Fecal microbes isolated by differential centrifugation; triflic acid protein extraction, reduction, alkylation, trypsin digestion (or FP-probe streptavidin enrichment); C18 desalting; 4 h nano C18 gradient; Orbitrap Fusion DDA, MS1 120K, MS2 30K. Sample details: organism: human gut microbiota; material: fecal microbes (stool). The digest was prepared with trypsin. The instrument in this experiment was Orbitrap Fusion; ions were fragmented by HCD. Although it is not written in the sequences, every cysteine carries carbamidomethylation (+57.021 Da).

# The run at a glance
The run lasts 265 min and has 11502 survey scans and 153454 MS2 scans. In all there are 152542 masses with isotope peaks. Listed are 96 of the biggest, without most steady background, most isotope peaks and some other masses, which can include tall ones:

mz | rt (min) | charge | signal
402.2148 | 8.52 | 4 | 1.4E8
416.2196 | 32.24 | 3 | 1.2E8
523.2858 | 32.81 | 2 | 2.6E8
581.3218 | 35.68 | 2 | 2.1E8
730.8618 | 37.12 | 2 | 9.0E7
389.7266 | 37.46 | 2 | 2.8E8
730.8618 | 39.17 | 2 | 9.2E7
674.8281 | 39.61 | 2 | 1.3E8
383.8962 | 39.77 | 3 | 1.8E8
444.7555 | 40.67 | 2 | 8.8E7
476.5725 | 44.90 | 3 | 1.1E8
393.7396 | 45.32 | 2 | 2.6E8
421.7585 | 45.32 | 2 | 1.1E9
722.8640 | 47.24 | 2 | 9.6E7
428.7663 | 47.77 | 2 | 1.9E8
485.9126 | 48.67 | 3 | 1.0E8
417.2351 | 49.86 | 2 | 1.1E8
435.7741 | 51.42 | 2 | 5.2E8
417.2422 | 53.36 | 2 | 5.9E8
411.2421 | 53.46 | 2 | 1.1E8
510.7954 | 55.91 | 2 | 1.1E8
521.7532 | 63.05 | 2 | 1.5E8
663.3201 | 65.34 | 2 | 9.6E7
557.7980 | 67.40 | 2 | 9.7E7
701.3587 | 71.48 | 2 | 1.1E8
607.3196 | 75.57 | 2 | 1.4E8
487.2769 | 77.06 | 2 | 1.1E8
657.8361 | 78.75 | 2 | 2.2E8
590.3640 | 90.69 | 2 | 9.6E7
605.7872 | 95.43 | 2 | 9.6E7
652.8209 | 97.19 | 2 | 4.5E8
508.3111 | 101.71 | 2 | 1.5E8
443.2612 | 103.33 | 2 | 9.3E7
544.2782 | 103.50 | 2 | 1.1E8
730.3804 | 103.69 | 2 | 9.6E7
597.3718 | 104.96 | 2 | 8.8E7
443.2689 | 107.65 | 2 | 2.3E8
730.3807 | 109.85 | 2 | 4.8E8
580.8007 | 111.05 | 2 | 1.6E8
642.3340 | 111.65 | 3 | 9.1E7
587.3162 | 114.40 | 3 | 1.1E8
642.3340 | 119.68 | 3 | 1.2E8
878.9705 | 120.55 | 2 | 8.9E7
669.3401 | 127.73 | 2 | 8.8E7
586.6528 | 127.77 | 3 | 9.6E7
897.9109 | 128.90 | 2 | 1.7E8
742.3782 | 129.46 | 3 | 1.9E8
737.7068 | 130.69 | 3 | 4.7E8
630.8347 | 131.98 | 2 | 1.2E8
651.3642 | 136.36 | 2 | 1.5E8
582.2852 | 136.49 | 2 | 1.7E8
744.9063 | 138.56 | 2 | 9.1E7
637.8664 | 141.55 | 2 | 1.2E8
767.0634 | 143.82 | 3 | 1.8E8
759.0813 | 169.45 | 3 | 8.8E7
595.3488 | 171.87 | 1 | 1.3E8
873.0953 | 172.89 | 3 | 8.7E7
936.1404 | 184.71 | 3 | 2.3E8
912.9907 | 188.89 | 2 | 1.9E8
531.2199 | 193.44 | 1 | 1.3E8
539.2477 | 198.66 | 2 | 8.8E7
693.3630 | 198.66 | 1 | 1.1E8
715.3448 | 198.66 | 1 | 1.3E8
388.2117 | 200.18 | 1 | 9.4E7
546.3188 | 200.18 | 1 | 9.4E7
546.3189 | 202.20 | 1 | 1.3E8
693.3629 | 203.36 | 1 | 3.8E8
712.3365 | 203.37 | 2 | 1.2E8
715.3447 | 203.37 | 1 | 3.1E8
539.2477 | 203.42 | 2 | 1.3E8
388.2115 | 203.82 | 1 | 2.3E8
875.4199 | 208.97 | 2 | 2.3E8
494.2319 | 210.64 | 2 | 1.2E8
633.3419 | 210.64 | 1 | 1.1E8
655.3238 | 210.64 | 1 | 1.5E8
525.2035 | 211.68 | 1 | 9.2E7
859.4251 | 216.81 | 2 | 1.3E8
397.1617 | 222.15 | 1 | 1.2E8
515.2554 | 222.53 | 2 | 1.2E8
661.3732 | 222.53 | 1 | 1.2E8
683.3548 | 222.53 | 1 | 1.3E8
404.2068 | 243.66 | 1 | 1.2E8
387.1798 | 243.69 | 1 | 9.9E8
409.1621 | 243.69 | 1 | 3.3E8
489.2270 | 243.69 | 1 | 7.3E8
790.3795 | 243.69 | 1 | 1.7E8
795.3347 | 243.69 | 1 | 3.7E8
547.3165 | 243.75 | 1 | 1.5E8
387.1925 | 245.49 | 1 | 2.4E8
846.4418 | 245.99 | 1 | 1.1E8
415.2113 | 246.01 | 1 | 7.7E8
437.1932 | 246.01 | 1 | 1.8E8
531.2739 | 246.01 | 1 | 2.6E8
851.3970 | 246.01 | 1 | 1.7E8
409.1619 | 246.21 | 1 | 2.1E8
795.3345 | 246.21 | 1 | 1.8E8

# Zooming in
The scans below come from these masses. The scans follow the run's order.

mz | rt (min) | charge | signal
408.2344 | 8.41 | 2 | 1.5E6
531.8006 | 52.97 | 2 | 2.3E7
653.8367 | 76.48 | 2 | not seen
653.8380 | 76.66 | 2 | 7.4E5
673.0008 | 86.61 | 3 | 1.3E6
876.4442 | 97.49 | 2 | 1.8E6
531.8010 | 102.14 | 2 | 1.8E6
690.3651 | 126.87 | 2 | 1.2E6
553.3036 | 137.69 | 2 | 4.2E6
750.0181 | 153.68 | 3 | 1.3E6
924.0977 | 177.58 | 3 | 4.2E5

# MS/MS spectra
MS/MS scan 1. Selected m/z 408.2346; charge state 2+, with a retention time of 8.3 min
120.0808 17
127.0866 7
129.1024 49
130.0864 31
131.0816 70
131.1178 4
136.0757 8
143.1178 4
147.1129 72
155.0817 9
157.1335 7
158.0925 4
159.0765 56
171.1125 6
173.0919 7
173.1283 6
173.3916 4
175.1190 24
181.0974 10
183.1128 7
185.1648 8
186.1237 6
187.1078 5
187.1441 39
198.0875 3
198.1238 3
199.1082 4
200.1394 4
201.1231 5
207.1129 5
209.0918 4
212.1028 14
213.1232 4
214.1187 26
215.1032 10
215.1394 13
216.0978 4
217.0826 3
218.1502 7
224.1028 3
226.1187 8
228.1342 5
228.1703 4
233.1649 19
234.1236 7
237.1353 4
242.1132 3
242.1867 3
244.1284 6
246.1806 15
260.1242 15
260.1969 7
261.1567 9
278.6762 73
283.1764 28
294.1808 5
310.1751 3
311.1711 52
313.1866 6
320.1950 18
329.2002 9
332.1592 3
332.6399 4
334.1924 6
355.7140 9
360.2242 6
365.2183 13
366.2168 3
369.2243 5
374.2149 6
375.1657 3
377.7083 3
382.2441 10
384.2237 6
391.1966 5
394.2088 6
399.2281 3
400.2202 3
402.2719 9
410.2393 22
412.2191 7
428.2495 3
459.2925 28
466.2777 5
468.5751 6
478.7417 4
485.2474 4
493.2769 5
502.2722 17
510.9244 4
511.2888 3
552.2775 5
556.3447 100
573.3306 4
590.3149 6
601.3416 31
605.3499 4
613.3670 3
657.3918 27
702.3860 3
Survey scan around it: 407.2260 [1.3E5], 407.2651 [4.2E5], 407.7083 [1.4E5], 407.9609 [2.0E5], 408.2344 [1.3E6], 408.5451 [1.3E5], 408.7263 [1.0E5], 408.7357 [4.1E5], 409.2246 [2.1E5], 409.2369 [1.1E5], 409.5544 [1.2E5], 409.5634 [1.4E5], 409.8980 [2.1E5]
Top candidate: SATPGGVVK
Certainty: secure
Fragment assignments:
127.09 PG-CO internal
129.10 y1-H2O
130.09 y1-NH3
131.08 a2
147.11 y1
155.08 PG internal
159.08 b2
171.11 TP-CO internal
173.09 AT internal
181.10 TP-H2O internal
199.11 TP internal
212.10 PGG internal
214.12 GGV internal
228.17 y2-H2O
242.11 b3-H2O
246.18 y2
260.12 b3
278.68 y6²⁺
311.17 PGGV internal
313.19 GGVV internal
320.20 y7-H2O²⁺
329.20 y7²⁺
355.71 y8-H2O²⁺
399.23 precursor-H2O²⁺
402.27 y4
410.24 PGGVV internal
459.29 y5
552.28 b7-H2O
556.34 y6
657.39 y7

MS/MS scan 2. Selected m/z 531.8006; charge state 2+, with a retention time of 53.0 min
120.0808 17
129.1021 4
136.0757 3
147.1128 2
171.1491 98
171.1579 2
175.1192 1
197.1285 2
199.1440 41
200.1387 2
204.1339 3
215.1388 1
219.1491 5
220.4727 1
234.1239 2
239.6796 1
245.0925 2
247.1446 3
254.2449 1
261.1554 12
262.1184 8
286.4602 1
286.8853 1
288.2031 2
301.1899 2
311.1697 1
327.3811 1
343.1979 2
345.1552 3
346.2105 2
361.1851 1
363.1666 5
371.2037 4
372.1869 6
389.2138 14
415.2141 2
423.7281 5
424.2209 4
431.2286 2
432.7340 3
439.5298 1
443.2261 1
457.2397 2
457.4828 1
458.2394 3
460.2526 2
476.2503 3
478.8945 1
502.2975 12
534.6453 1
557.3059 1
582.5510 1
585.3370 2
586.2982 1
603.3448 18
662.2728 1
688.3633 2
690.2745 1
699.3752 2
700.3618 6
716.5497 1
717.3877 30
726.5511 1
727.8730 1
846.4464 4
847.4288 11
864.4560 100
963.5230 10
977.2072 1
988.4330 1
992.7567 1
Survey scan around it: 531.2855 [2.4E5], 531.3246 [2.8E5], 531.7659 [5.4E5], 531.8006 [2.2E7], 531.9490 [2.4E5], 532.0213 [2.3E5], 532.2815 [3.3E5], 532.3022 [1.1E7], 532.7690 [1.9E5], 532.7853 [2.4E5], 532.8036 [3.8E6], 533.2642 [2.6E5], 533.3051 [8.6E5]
Top candidate: VVFNTLQGGK
Certainty: secure
Fragment assignments:
120.08 F immonium
129.10 y1-H2O
147.11 y1
171.15 a2
197.13 TL-H2O internal
199.14 b2
204.13 y2
215.14 TL internal
219.15 VF-CO internal
234.12 FN-CO internal
247.14 VF internal
261.16 y3
262.12 FN internal
343.20 TLQ internal
345.16 FNT-H2O internal
346.21 b3
361.19 VFN internal
363.17 FNT internal
371.20 y4-H2O
372.19 y4-NH3
389.21 y4
423.73 y8-H2O²⁺
424.22 y8-NH3²⁺
432.73 y8²⁺
443.23 b4-NH3
457.24 NTLQ internal
460.25 b4
476.25 FNTL internal
502.30 y5
585.34 y6-H2O
603.34 y6
699.38 y7-H2O
700.36 y7-NH3
717.39 y7
846.45 y8-H2O
847.43 y8-NH3
864.46 y8
963.52 y9

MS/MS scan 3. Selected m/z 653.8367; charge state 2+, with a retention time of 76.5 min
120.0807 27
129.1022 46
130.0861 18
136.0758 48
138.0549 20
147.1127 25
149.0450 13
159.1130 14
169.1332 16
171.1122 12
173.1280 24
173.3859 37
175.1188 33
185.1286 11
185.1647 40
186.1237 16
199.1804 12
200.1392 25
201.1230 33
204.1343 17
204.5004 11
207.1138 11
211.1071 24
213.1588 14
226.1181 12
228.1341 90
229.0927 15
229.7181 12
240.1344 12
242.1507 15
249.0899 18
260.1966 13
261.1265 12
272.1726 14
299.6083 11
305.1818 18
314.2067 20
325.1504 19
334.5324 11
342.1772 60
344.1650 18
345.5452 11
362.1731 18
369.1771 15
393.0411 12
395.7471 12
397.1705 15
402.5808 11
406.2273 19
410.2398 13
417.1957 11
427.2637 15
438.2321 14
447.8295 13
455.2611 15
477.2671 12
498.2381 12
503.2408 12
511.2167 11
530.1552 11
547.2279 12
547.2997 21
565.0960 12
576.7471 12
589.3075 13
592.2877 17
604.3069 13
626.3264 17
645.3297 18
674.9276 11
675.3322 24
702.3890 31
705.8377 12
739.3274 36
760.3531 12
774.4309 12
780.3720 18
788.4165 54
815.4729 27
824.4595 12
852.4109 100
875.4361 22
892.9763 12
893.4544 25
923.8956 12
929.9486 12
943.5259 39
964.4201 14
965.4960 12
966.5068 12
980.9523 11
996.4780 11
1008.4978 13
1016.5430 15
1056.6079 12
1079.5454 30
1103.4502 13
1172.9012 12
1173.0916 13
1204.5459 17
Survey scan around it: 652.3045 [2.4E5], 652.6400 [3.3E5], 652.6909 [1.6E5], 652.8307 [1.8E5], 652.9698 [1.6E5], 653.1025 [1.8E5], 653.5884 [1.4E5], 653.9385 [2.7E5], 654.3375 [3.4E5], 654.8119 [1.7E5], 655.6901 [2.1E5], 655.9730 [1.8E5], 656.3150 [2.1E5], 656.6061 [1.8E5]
Top candidate: LNNILM(+15.99)DATTGK
Certainty: secure
Fragment assignments:
129.10 y1-H2O
130.09 y1-NH3
147.11 y1
186.12 y2-H2O
200.14 a2
204.13 y2
211.11 b2-NH3
228.13 b2
305.18 y3
325.15 b3-NH3
342.18 b3
406.23 y4
427.26 a4
438.23 b4-NH3
455.26 b4
477.27 y5
592.29 y6
645.33 precursor-NH3²⁺
675.33 y7-CH4SO
739.33 y7
788.42 y8-CH4SO
852.41 y8
965.50 y9
966.51 y9 iso1
1079.55 y10

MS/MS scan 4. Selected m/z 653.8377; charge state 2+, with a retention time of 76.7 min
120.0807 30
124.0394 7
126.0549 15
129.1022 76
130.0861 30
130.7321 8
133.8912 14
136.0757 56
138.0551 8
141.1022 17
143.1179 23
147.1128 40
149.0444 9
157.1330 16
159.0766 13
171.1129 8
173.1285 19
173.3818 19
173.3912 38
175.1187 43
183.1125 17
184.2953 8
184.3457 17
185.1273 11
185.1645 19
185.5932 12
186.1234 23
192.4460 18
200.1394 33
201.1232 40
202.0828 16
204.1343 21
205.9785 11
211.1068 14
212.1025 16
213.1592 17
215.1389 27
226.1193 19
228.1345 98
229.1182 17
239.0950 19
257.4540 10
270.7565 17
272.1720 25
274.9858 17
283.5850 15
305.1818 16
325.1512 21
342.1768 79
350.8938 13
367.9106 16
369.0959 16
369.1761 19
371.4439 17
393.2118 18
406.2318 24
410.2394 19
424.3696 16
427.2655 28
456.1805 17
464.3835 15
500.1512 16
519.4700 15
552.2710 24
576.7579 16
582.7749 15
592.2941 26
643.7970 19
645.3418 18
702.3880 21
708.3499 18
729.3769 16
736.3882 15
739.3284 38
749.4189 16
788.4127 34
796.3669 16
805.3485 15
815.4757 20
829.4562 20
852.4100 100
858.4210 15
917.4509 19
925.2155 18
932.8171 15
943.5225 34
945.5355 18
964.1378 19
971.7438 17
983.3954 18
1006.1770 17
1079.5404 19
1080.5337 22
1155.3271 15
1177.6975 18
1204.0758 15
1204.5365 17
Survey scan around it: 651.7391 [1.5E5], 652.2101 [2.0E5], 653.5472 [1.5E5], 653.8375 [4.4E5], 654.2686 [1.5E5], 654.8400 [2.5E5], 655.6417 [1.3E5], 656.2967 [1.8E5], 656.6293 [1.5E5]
The same precursor as scan 3 and at about the same time. Shared peaks include that scan's y1, y2, y3, y4, y6, y7, y8 and y10.
Top candidate: LNNILM(+15.99)DATTGK
Certainty: secure
Fragment assignments:
129.10 y1-H2O
130.09 y1-NH3
147.11 y1
186.12 y2-H2O
200.14 a2
204.13 y2
211.11 b2-NH3
228.13 b2
305.18 y3
325.15 b3-NH3
342.18 b3
406.23 y4
592.29 y6
739.33 y7
788.41 y8-CH4SO
852.41 y8
1079.54 y10

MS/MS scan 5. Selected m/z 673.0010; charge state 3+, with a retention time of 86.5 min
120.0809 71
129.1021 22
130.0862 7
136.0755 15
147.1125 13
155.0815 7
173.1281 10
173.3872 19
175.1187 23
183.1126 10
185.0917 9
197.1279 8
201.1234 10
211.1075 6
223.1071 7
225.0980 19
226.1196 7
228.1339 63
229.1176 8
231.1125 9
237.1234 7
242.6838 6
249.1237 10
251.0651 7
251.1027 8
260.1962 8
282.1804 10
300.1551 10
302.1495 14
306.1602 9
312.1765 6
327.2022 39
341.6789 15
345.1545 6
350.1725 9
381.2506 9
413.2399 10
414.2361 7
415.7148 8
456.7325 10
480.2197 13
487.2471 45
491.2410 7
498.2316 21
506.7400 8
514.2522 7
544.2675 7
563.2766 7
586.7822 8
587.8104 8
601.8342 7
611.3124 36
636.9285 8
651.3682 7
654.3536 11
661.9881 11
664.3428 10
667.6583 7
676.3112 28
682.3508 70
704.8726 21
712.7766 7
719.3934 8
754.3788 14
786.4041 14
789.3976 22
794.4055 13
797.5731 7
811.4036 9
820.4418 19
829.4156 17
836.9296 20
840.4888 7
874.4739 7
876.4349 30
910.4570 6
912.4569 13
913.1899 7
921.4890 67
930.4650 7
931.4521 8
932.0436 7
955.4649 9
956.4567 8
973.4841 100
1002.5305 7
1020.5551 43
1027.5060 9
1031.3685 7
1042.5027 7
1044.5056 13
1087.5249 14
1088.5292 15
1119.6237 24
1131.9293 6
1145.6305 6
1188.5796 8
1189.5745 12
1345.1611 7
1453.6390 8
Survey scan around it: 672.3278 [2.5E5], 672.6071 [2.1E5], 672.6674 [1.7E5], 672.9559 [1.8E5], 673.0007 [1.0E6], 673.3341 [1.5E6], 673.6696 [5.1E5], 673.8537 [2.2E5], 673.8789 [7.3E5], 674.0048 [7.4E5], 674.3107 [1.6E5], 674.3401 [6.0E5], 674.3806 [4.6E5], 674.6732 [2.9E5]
Top candidate: HSSSVLAFTNPSLNSYHR
Certainty: secure
Fragment assignments:
120.08 F immonium
136.08 Y immonium
173.13 SL-CO internal
175.12 y1
183.11 SL-H2O internal
185.09 PS internal
201.12 SL internal
223.11 SY-CO internal
225.10 b2
228.13 LN internal
231.11 FT-H2O internal
249.12 FT internal
251.10 SY internal
306.16 b6²⁺
312.18 y2
341.68 b7²⁺
456.73 b9-H2O²⁺
480.22 b5-H2O
487.25 y8²⁺
498.23 b5
544.27 y9²⁺
611.31 b6
654.35 a7
664.34 b7-H2O
676.31 y5
682.35 b7
789.40 y6
811.40 b8-H2O
829.42 b8
876.43 y7
912.46 b9-H2O
930.47 b9
931.45 y17-H2O²⁺
955.46 y8-H2O
956.46 y8-NH3
973.48 y8
1044.51 b10
1087.52 y9
1088.53 y9 iso1
1188.58 y10

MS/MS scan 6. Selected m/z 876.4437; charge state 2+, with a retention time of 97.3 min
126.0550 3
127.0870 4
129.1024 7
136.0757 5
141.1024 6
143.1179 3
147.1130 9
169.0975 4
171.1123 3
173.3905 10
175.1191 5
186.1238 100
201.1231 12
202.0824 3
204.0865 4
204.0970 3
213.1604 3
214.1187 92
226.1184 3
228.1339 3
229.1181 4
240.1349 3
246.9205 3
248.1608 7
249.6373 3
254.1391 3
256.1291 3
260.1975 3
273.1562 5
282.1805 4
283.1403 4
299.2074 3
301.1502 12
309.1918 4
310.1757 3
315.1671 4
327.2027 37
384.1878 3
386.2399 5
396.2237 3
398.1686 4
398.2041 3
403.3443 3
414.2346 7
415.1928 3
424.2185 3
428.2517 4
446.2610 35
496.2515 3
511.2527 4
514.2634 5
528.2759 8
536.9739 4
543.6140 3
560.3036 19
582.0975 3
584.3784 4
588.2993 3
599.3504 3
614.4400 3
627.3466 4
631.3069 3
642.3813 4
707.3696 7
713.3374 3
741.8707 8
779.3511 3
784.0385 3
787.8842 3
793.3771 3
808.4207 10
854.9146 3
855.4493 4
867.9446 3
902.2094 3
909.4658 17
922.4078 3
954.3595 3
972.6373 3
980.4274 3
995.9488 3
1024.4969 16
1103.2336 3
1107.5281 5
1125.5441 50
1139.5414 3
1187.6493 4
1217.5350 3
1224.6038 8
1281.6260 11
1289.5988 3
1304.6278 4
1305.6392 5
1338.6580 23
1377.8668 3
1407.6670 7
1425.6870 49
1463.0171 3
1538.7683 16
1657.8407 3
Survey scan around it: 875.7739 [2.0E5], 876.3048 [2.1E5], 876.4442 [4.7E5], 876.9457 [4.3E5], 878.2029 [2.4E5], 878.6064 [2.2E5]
Top candidate: NVISGGVTDTTFNPTTK
Certainty: secure
Fragment assignments:
129.10 y1-H2O
147.11 y1
186.12 a2
201.12 IS internal
202.08 SGG internal
213.16 VI internal
214.12 b2
248.16 y2
299.21 a3
301.15 SGGV internal
309.19 b3-H2O
310.18 b3-NH3
315.17 ISGG internal
327.20 b3
386.24 a4
396.22 b4-H2O
414.23 b4
428.25 y4-H2O
446.26 y4
511.25 b6-NH3
528.28 b6
560.30 y5
599.35 a7
627.35 b7
707.37 y6
808.42 y7
909.47 y8
1024.50 y9
1107.53 y10-H2O
1125.54 y10
1224.60 y11
1281.63 y12
1289.60 b13-NH3
1338.66 y13
1407.67 y14-H2O
1425.69 y14
1538.77 y15

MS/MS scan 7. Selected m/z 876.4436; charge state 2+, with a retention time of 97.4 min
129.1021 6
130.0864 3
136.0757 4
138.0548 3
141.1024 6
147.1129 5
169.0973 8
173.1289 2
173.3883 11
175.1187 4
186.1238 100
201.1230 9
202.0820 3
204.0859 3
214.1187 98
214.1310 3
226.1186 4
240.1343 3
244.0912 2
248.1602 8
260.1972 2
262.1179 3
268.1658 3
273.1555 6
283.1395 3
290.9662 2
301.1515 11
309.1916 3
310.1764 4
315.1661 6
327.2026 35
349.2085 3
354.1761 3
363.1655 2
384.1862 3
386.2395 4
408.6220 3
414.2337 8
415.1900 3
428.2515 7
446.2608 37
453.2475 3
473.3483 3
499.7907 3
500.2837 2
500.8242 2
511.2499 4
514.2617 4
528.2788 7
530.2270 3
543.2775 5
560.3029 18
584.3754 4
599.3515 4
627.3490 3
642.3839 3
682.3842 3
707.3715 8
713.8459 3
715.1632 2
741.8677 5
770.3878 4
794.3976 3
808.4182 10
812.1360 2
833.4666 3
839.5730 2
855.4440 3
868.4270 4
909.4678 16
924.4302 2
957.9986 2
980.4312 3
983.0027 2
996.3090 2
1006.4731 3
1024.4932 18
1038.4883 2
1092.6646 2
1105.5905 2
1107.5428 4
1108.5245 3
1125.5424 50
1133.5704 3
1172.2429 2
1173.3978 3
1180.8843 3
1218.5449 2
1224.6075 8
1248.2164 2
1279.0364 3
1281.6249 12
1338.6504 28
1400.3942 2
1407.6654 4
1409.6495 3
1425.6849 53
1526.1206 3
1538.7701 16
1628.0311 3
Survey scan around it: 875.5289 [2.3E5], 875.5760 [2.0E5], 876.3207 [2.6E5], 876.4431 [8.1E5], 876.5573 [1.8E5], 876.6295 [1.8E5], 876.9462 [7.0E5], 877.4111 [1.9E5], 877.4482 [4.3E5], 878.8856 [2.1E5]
Same precursor as scan 6 and at about the same time. Shared peaks include that scan's y8, y9, y10, y11, y12, y13, y14 and y15.
Top candidate: NVISGGVTDTTFNPTTK
Certainty: secure
Fragment assignments:
129.10 y1-H2O
130.09 y1-NH3
147.11 y1
173.13 IS-CO internal
186.12 a2
201.12 IS internal
202.08 SGG internal
214.12 b2
248.16 y2
262.12 FN internal
301.15 SGGV internal
309.19 b3-H2O
310.18 b3-NH3
315.17 ISGG internal
327.20 b3
349.21 y3
363.17 TFN internal
386.24 a4
414.23 b4
428.25 y4-H2O
446.26 y4
453.25 b5-H2O
500.28 a6
511.25 b6-NH3
528.28 b6
543.28 y5-NH3
560.30 y5
599.35 a7
627.35 b7
707.37 y6
808.42 y7
909.47 y8
1024.49 y9
1108.52 y10-NH3
1125.54 y10
1224.61 y11
1281.62 y12
1338.65 y13
1407.67 y14-H2O
1425.68 y14
1538.77 y15

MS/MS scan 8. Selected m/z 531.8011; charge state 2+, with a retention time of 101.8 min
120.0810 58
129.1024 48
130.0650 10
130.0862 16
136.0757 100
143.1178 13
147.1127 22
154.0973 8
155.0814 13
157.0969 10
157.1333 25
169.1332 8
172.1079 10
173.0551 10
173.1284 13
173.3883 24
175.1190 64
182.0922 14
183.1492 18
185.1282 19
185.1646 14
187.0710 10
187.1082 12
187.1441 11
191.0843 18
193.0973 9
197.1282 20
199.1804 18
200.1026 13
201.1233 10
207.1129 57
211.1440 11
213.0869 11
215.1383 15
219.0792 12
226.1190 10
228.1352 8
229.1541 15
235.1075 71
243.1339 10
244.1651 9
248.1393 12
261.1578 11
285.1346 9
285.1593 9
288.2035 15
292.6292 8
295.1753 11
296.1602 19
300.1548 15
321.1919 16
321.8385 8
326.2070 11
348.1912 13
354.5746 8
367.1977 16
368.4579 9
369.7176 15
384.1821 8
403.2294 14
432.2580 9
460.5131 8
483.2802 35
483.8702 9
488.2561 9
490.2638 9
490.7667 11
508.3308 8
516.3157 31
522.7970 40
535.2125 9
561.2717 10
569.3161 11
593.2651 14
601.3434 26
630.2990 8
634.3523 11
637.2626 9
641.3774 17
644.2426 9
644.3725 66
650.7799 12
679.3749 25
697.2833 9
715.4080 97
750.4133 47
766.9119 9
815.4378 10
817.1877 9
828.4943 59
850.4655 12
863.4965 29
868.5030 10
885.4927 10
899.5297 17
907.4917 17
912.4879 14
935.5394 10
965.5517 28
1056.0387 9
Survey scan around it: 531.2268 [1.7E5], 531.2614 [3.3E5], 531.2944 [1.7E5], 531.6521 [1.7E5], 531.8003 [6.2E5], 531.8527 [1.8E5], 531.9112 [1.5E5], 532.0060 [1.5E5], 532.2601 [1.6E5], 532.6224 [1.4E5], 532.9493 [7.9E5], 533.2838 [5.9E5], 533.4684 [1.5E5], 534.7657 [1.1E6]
Top candidate: YALKPSDLR
Certainty: secure
Fragment assignments:
136.08 Y immonium
175.12 y1
207.11 a2
235.11 b2
285.16 y5-H2O²⁺
288.20 y2
348.19 b3
403.23 y3
490.26 y4
522.80 precursor-H2O²⁺
715.41 y6
828.49 y7
899.53 y8

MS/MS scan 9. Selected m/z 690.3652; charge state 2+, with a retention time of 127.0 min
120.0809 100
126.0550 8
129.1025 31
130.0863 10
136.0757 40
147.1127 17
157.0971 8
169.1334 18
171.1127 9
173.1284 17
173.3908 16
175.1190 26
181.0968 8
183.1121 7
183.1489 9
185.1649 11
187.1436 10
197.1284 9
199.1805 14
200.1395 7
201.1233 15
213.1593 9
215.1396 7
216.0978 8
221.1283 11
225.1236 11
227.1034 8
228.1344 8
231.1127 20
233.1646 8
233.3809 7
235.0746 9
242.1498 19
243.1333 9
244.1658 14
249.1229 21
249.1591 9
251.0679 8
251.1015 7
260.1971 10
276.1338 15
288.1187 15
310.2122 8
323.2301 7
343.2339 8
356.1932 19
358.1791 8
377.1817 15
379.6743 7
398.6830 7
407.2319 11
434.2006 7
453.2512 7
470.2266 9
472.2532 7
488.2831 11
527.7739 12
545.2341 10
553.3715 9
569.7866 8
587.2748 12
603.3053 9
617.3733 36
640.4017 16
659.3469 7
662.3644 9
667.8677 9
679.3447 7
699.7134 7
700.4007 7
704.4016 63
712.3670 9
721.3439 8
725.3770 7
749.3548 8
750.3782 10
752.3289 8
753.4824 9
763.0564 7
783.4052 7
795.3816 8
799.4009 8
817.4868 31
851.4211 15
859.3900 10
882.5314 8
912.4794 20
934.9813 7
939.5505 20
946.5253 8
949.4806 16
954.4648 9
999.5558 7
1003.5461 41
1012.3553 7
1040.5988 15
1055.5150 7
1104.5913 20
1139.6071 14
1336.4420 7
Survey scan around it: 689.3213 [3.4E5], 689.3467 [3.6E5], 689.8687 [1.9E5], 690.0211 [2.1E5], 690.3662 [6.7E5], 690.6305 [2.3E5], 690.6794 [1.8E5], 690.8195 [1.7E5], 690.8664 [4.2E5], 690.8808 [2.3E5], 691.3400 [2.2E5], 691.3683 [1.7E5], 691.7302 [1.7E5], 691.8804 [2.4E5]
Top candidate: no peptide assigned

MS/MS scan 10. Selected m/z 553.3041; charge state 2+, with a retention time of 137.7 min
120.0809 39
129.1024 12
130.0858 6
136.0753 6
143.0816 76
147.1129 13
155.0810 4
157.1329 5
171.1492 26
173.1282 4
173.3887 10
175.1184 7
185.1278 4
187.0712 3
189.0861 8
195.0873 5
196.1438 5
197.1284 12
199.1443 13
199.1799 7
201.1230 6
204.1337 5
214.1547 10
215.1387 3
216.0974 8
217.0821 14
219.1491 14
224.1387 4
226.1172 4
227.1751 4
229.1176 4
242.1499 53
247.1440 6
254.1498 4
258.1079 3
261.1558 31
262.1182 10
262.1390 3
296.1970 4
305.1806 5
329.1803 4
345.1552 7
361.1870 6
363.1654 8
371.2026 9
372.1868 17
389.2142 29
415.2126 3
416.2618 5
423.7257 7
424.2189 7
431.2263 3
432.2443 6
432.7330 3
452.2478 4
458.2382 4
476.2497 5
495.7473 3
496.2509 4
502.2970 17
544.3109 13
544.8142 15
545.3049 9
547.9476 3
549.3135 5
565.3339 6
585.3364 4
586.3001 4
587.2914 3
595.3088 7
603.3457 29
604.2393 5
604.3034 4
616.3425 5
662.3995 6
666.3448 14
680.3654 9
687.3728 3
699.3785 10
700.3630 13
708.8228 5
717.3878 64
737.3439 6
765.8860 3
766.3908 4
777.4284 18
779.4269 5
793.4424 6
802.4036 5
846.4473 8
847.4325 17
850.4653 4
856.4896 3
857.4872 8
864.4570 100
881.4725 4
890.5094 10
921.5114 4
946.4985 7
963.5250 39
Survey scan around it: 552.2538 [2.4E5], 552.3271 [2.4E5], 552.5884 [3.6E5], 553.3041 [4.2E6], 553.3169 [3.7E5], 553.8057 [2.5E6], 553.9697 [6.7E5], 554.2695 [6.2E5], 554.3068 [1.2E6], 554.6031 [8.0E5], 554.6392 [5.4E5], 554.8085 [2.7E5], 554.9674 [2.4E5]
Compared with scan 2, this peptide measures about 43.01 Da heavier. Shared peaks include that scan's y1, y2, y3, y5, y6, y8, y8²⁺ and y9. Moved by the same mass: that scan's b2 to 242.15, b3 to 389.21.
Top candidate: (+43.01)-VVFNTLQGGK
Certainty: probable
Fragment assignments:
120.08 F immonium
129.10 y1-H2O
130.09 y1-NH3
143.08 b1
147.11 y1
197.13 TL-H2O internal
204.13 y2
214.15 a2
215.14 TL internal
216.10 NT internal
219.15 VF-CO internal
224.14 b2-H2O
242.15 b2
247.14 VF internal
261.16 y3
262.12 FN internal
329.18 NTL internal
345.16 FNT-H2O internal
361.19 VFN internal
363.17 FNT internal
371.20 y4-H2O
372.19 y4-NH3
389.21 b3
423.73 y8-H2O²⁺
424.22 y8-NH3²⁺
432.73 y8²⁺
476.25 FNTL internal
502.30 y5
585.34 y6-H2O
586.30 b5-H2O
603.35 y6
604.30 b5
699.38 b6-H2O
700.36 b6-NH3
717.39 b6
846.45 y8-H2O
847.43 y8-NH3
864.46 y8
946.50 y9-NH3
963.53 y9

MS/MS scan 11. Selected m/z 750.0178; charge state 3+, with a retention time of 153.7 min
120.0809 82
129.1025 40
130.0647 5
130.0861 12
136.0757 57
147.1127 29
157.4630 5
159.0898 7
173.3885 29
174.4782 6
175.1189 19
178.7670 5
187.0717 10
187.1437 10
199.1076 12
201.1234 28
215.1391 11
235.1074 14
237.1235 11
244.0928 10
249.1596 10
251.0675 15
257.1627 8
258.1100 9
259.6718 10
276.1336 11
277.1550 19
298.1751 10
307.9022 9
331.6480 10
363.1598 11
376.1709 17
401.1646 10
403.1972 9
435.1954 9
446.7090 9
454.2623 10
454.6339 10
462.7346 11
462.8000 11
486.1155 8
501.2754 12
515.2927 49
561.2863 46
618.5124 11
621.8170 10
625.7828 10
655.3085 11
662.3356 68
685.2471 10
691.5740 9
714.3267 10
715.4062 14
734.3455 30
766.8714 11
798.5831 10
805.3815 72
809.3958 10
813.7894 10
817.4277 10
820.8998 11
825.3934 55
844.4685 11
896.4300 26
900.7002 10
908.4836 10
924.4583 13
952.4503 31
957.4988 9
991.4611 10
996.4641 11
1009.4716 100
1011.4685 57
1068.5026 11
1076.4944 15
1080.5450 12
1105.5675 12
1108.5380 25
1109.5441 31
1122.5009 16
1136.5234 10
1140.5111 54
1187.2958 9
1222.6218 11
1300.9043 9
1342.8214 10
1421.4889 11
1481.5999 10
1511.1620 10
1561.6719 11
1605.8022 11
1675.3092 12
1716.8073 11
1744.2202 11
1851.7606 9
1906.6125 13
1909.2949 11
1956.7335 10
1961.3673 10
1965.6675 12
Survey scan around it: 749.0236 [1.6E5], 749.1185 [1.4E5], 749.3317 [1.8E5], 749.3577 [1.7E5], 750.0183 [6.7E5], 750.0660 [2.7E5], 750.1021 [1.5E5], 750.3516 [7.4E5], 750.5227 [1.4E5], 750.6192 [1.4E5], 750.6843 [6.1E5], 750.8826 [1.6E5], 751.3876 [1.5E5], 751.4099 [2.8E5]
Top candidate: YRDIADAFGVEDAYTGDLEK
Certainty: secure
Fragment assignments:
120.08 F immonium
129.10 y1-H2O
130.09 y1-NH3
136.08 Y immonium
147.11 y1
187.07 AD internal
235.11 AY internal
258.11 ADA internal
276.13 AFG internal
401.16 GVED internal
403.20 b7²⁺
435.20 b3
561.29 y5
662.34 y6
734.35 b6
805.38 b7
825.39 y7
896.43 y8
924.46 a8
952.45 b8
991.46 b9-H2O
1009.47 b9
1011.47 y9
1080.55 a10
1108.54 b10
1109.54 b10 iso1
1122.50 y10-H2O
1140.51 y10

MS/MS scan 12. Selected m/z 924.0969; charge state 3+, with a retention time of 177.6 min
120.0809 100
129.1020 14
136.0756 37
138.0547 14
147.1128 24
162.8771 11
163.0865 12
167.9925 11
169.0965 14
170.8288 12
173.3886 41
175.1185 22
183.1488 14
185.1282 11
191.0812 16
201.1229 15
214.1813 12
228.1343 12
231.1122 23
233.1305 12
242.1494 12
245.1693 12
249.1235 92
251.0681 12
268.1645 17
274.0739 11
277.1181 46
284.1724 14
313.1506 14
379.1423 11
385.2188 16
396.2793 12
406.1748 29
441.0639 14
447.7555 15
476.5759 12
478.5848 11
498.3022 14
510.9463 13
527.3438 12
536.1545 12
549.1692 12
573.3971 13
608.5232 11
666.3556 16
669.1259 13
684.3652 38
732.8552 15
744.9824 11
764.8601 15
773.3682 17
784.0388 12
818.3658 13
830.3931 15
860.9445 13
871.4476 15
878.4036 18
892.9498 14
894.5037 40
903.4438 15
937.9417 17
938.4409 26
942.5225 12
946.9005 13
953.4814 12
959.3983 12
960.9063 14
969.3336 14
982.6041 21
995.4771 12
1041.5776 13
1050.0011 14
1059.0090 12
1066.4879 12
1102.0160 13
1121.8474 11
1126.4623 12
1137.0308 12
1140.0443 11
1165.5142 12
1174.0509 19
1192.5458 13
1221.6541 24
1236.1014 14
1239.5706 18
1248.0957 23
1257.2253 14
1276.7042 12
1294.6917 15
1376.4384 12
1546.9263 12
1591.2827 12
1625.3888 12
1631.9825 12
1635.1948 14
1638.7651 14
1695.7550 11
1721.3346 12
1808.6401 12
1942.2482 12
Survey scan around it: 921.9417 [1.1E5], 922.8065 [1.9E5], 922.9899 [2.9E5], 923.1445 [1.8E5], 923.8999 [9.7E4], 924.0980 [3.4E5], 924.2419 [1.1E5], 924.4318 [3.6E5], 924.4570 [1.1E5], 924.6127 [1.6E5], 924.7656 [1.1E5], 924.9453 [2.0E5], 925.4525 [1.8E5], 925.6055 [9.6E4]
Top candidate: EFFGSSQLSQFM(+15.99)DQNNPLGELTHK
Certainty: probable
Fragment assignments:
120.08 F immonium
129.10 y1-H2O
147.11 y1
249.12 a2
268.16 PLG internal
277.12 b2
284.17 y2
385.22 y3
406.17 b3-H2O
447.76 y8²⁺
498.30 y4
666.36 y6-H2O
684.37 y6
830.39 y14²⁺
878.40 b8-H2O
894.50 y8
937.94 y16²⁺
938.44 y16²⁺ iso1
1050.00 y18-NH3²⁺
1102.02 y19²⁺
1137.03 y20-NH3²⁺
1174.05 y21²⁺

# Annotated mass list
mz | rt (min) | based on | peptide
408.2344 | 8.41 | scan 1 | SATPGGVVK
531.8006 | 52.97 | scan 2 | VVFNTLQGGK
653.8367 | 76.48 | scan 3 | LNNILM(+15.99)DATTGK
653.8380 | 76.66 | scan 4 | LNNILM(+15.99)DATTGK
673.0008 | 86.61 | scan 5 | HSSSVLAFTNPSLNSYHR
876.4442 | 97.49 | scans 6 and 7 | NVISGGVTDTTFNPTTK
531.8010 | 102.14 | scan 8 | YALKPSDLR
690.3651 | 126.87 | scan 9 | unknown
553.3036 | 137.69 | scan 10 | (+43.01)-VVFNTLQGGK
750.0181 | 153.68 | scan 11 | YRDIADAFGVEDAYTGDLEK
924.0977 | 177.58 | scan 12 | EFFGSSQLSQFM(+15.99)DQNNPLGELTHK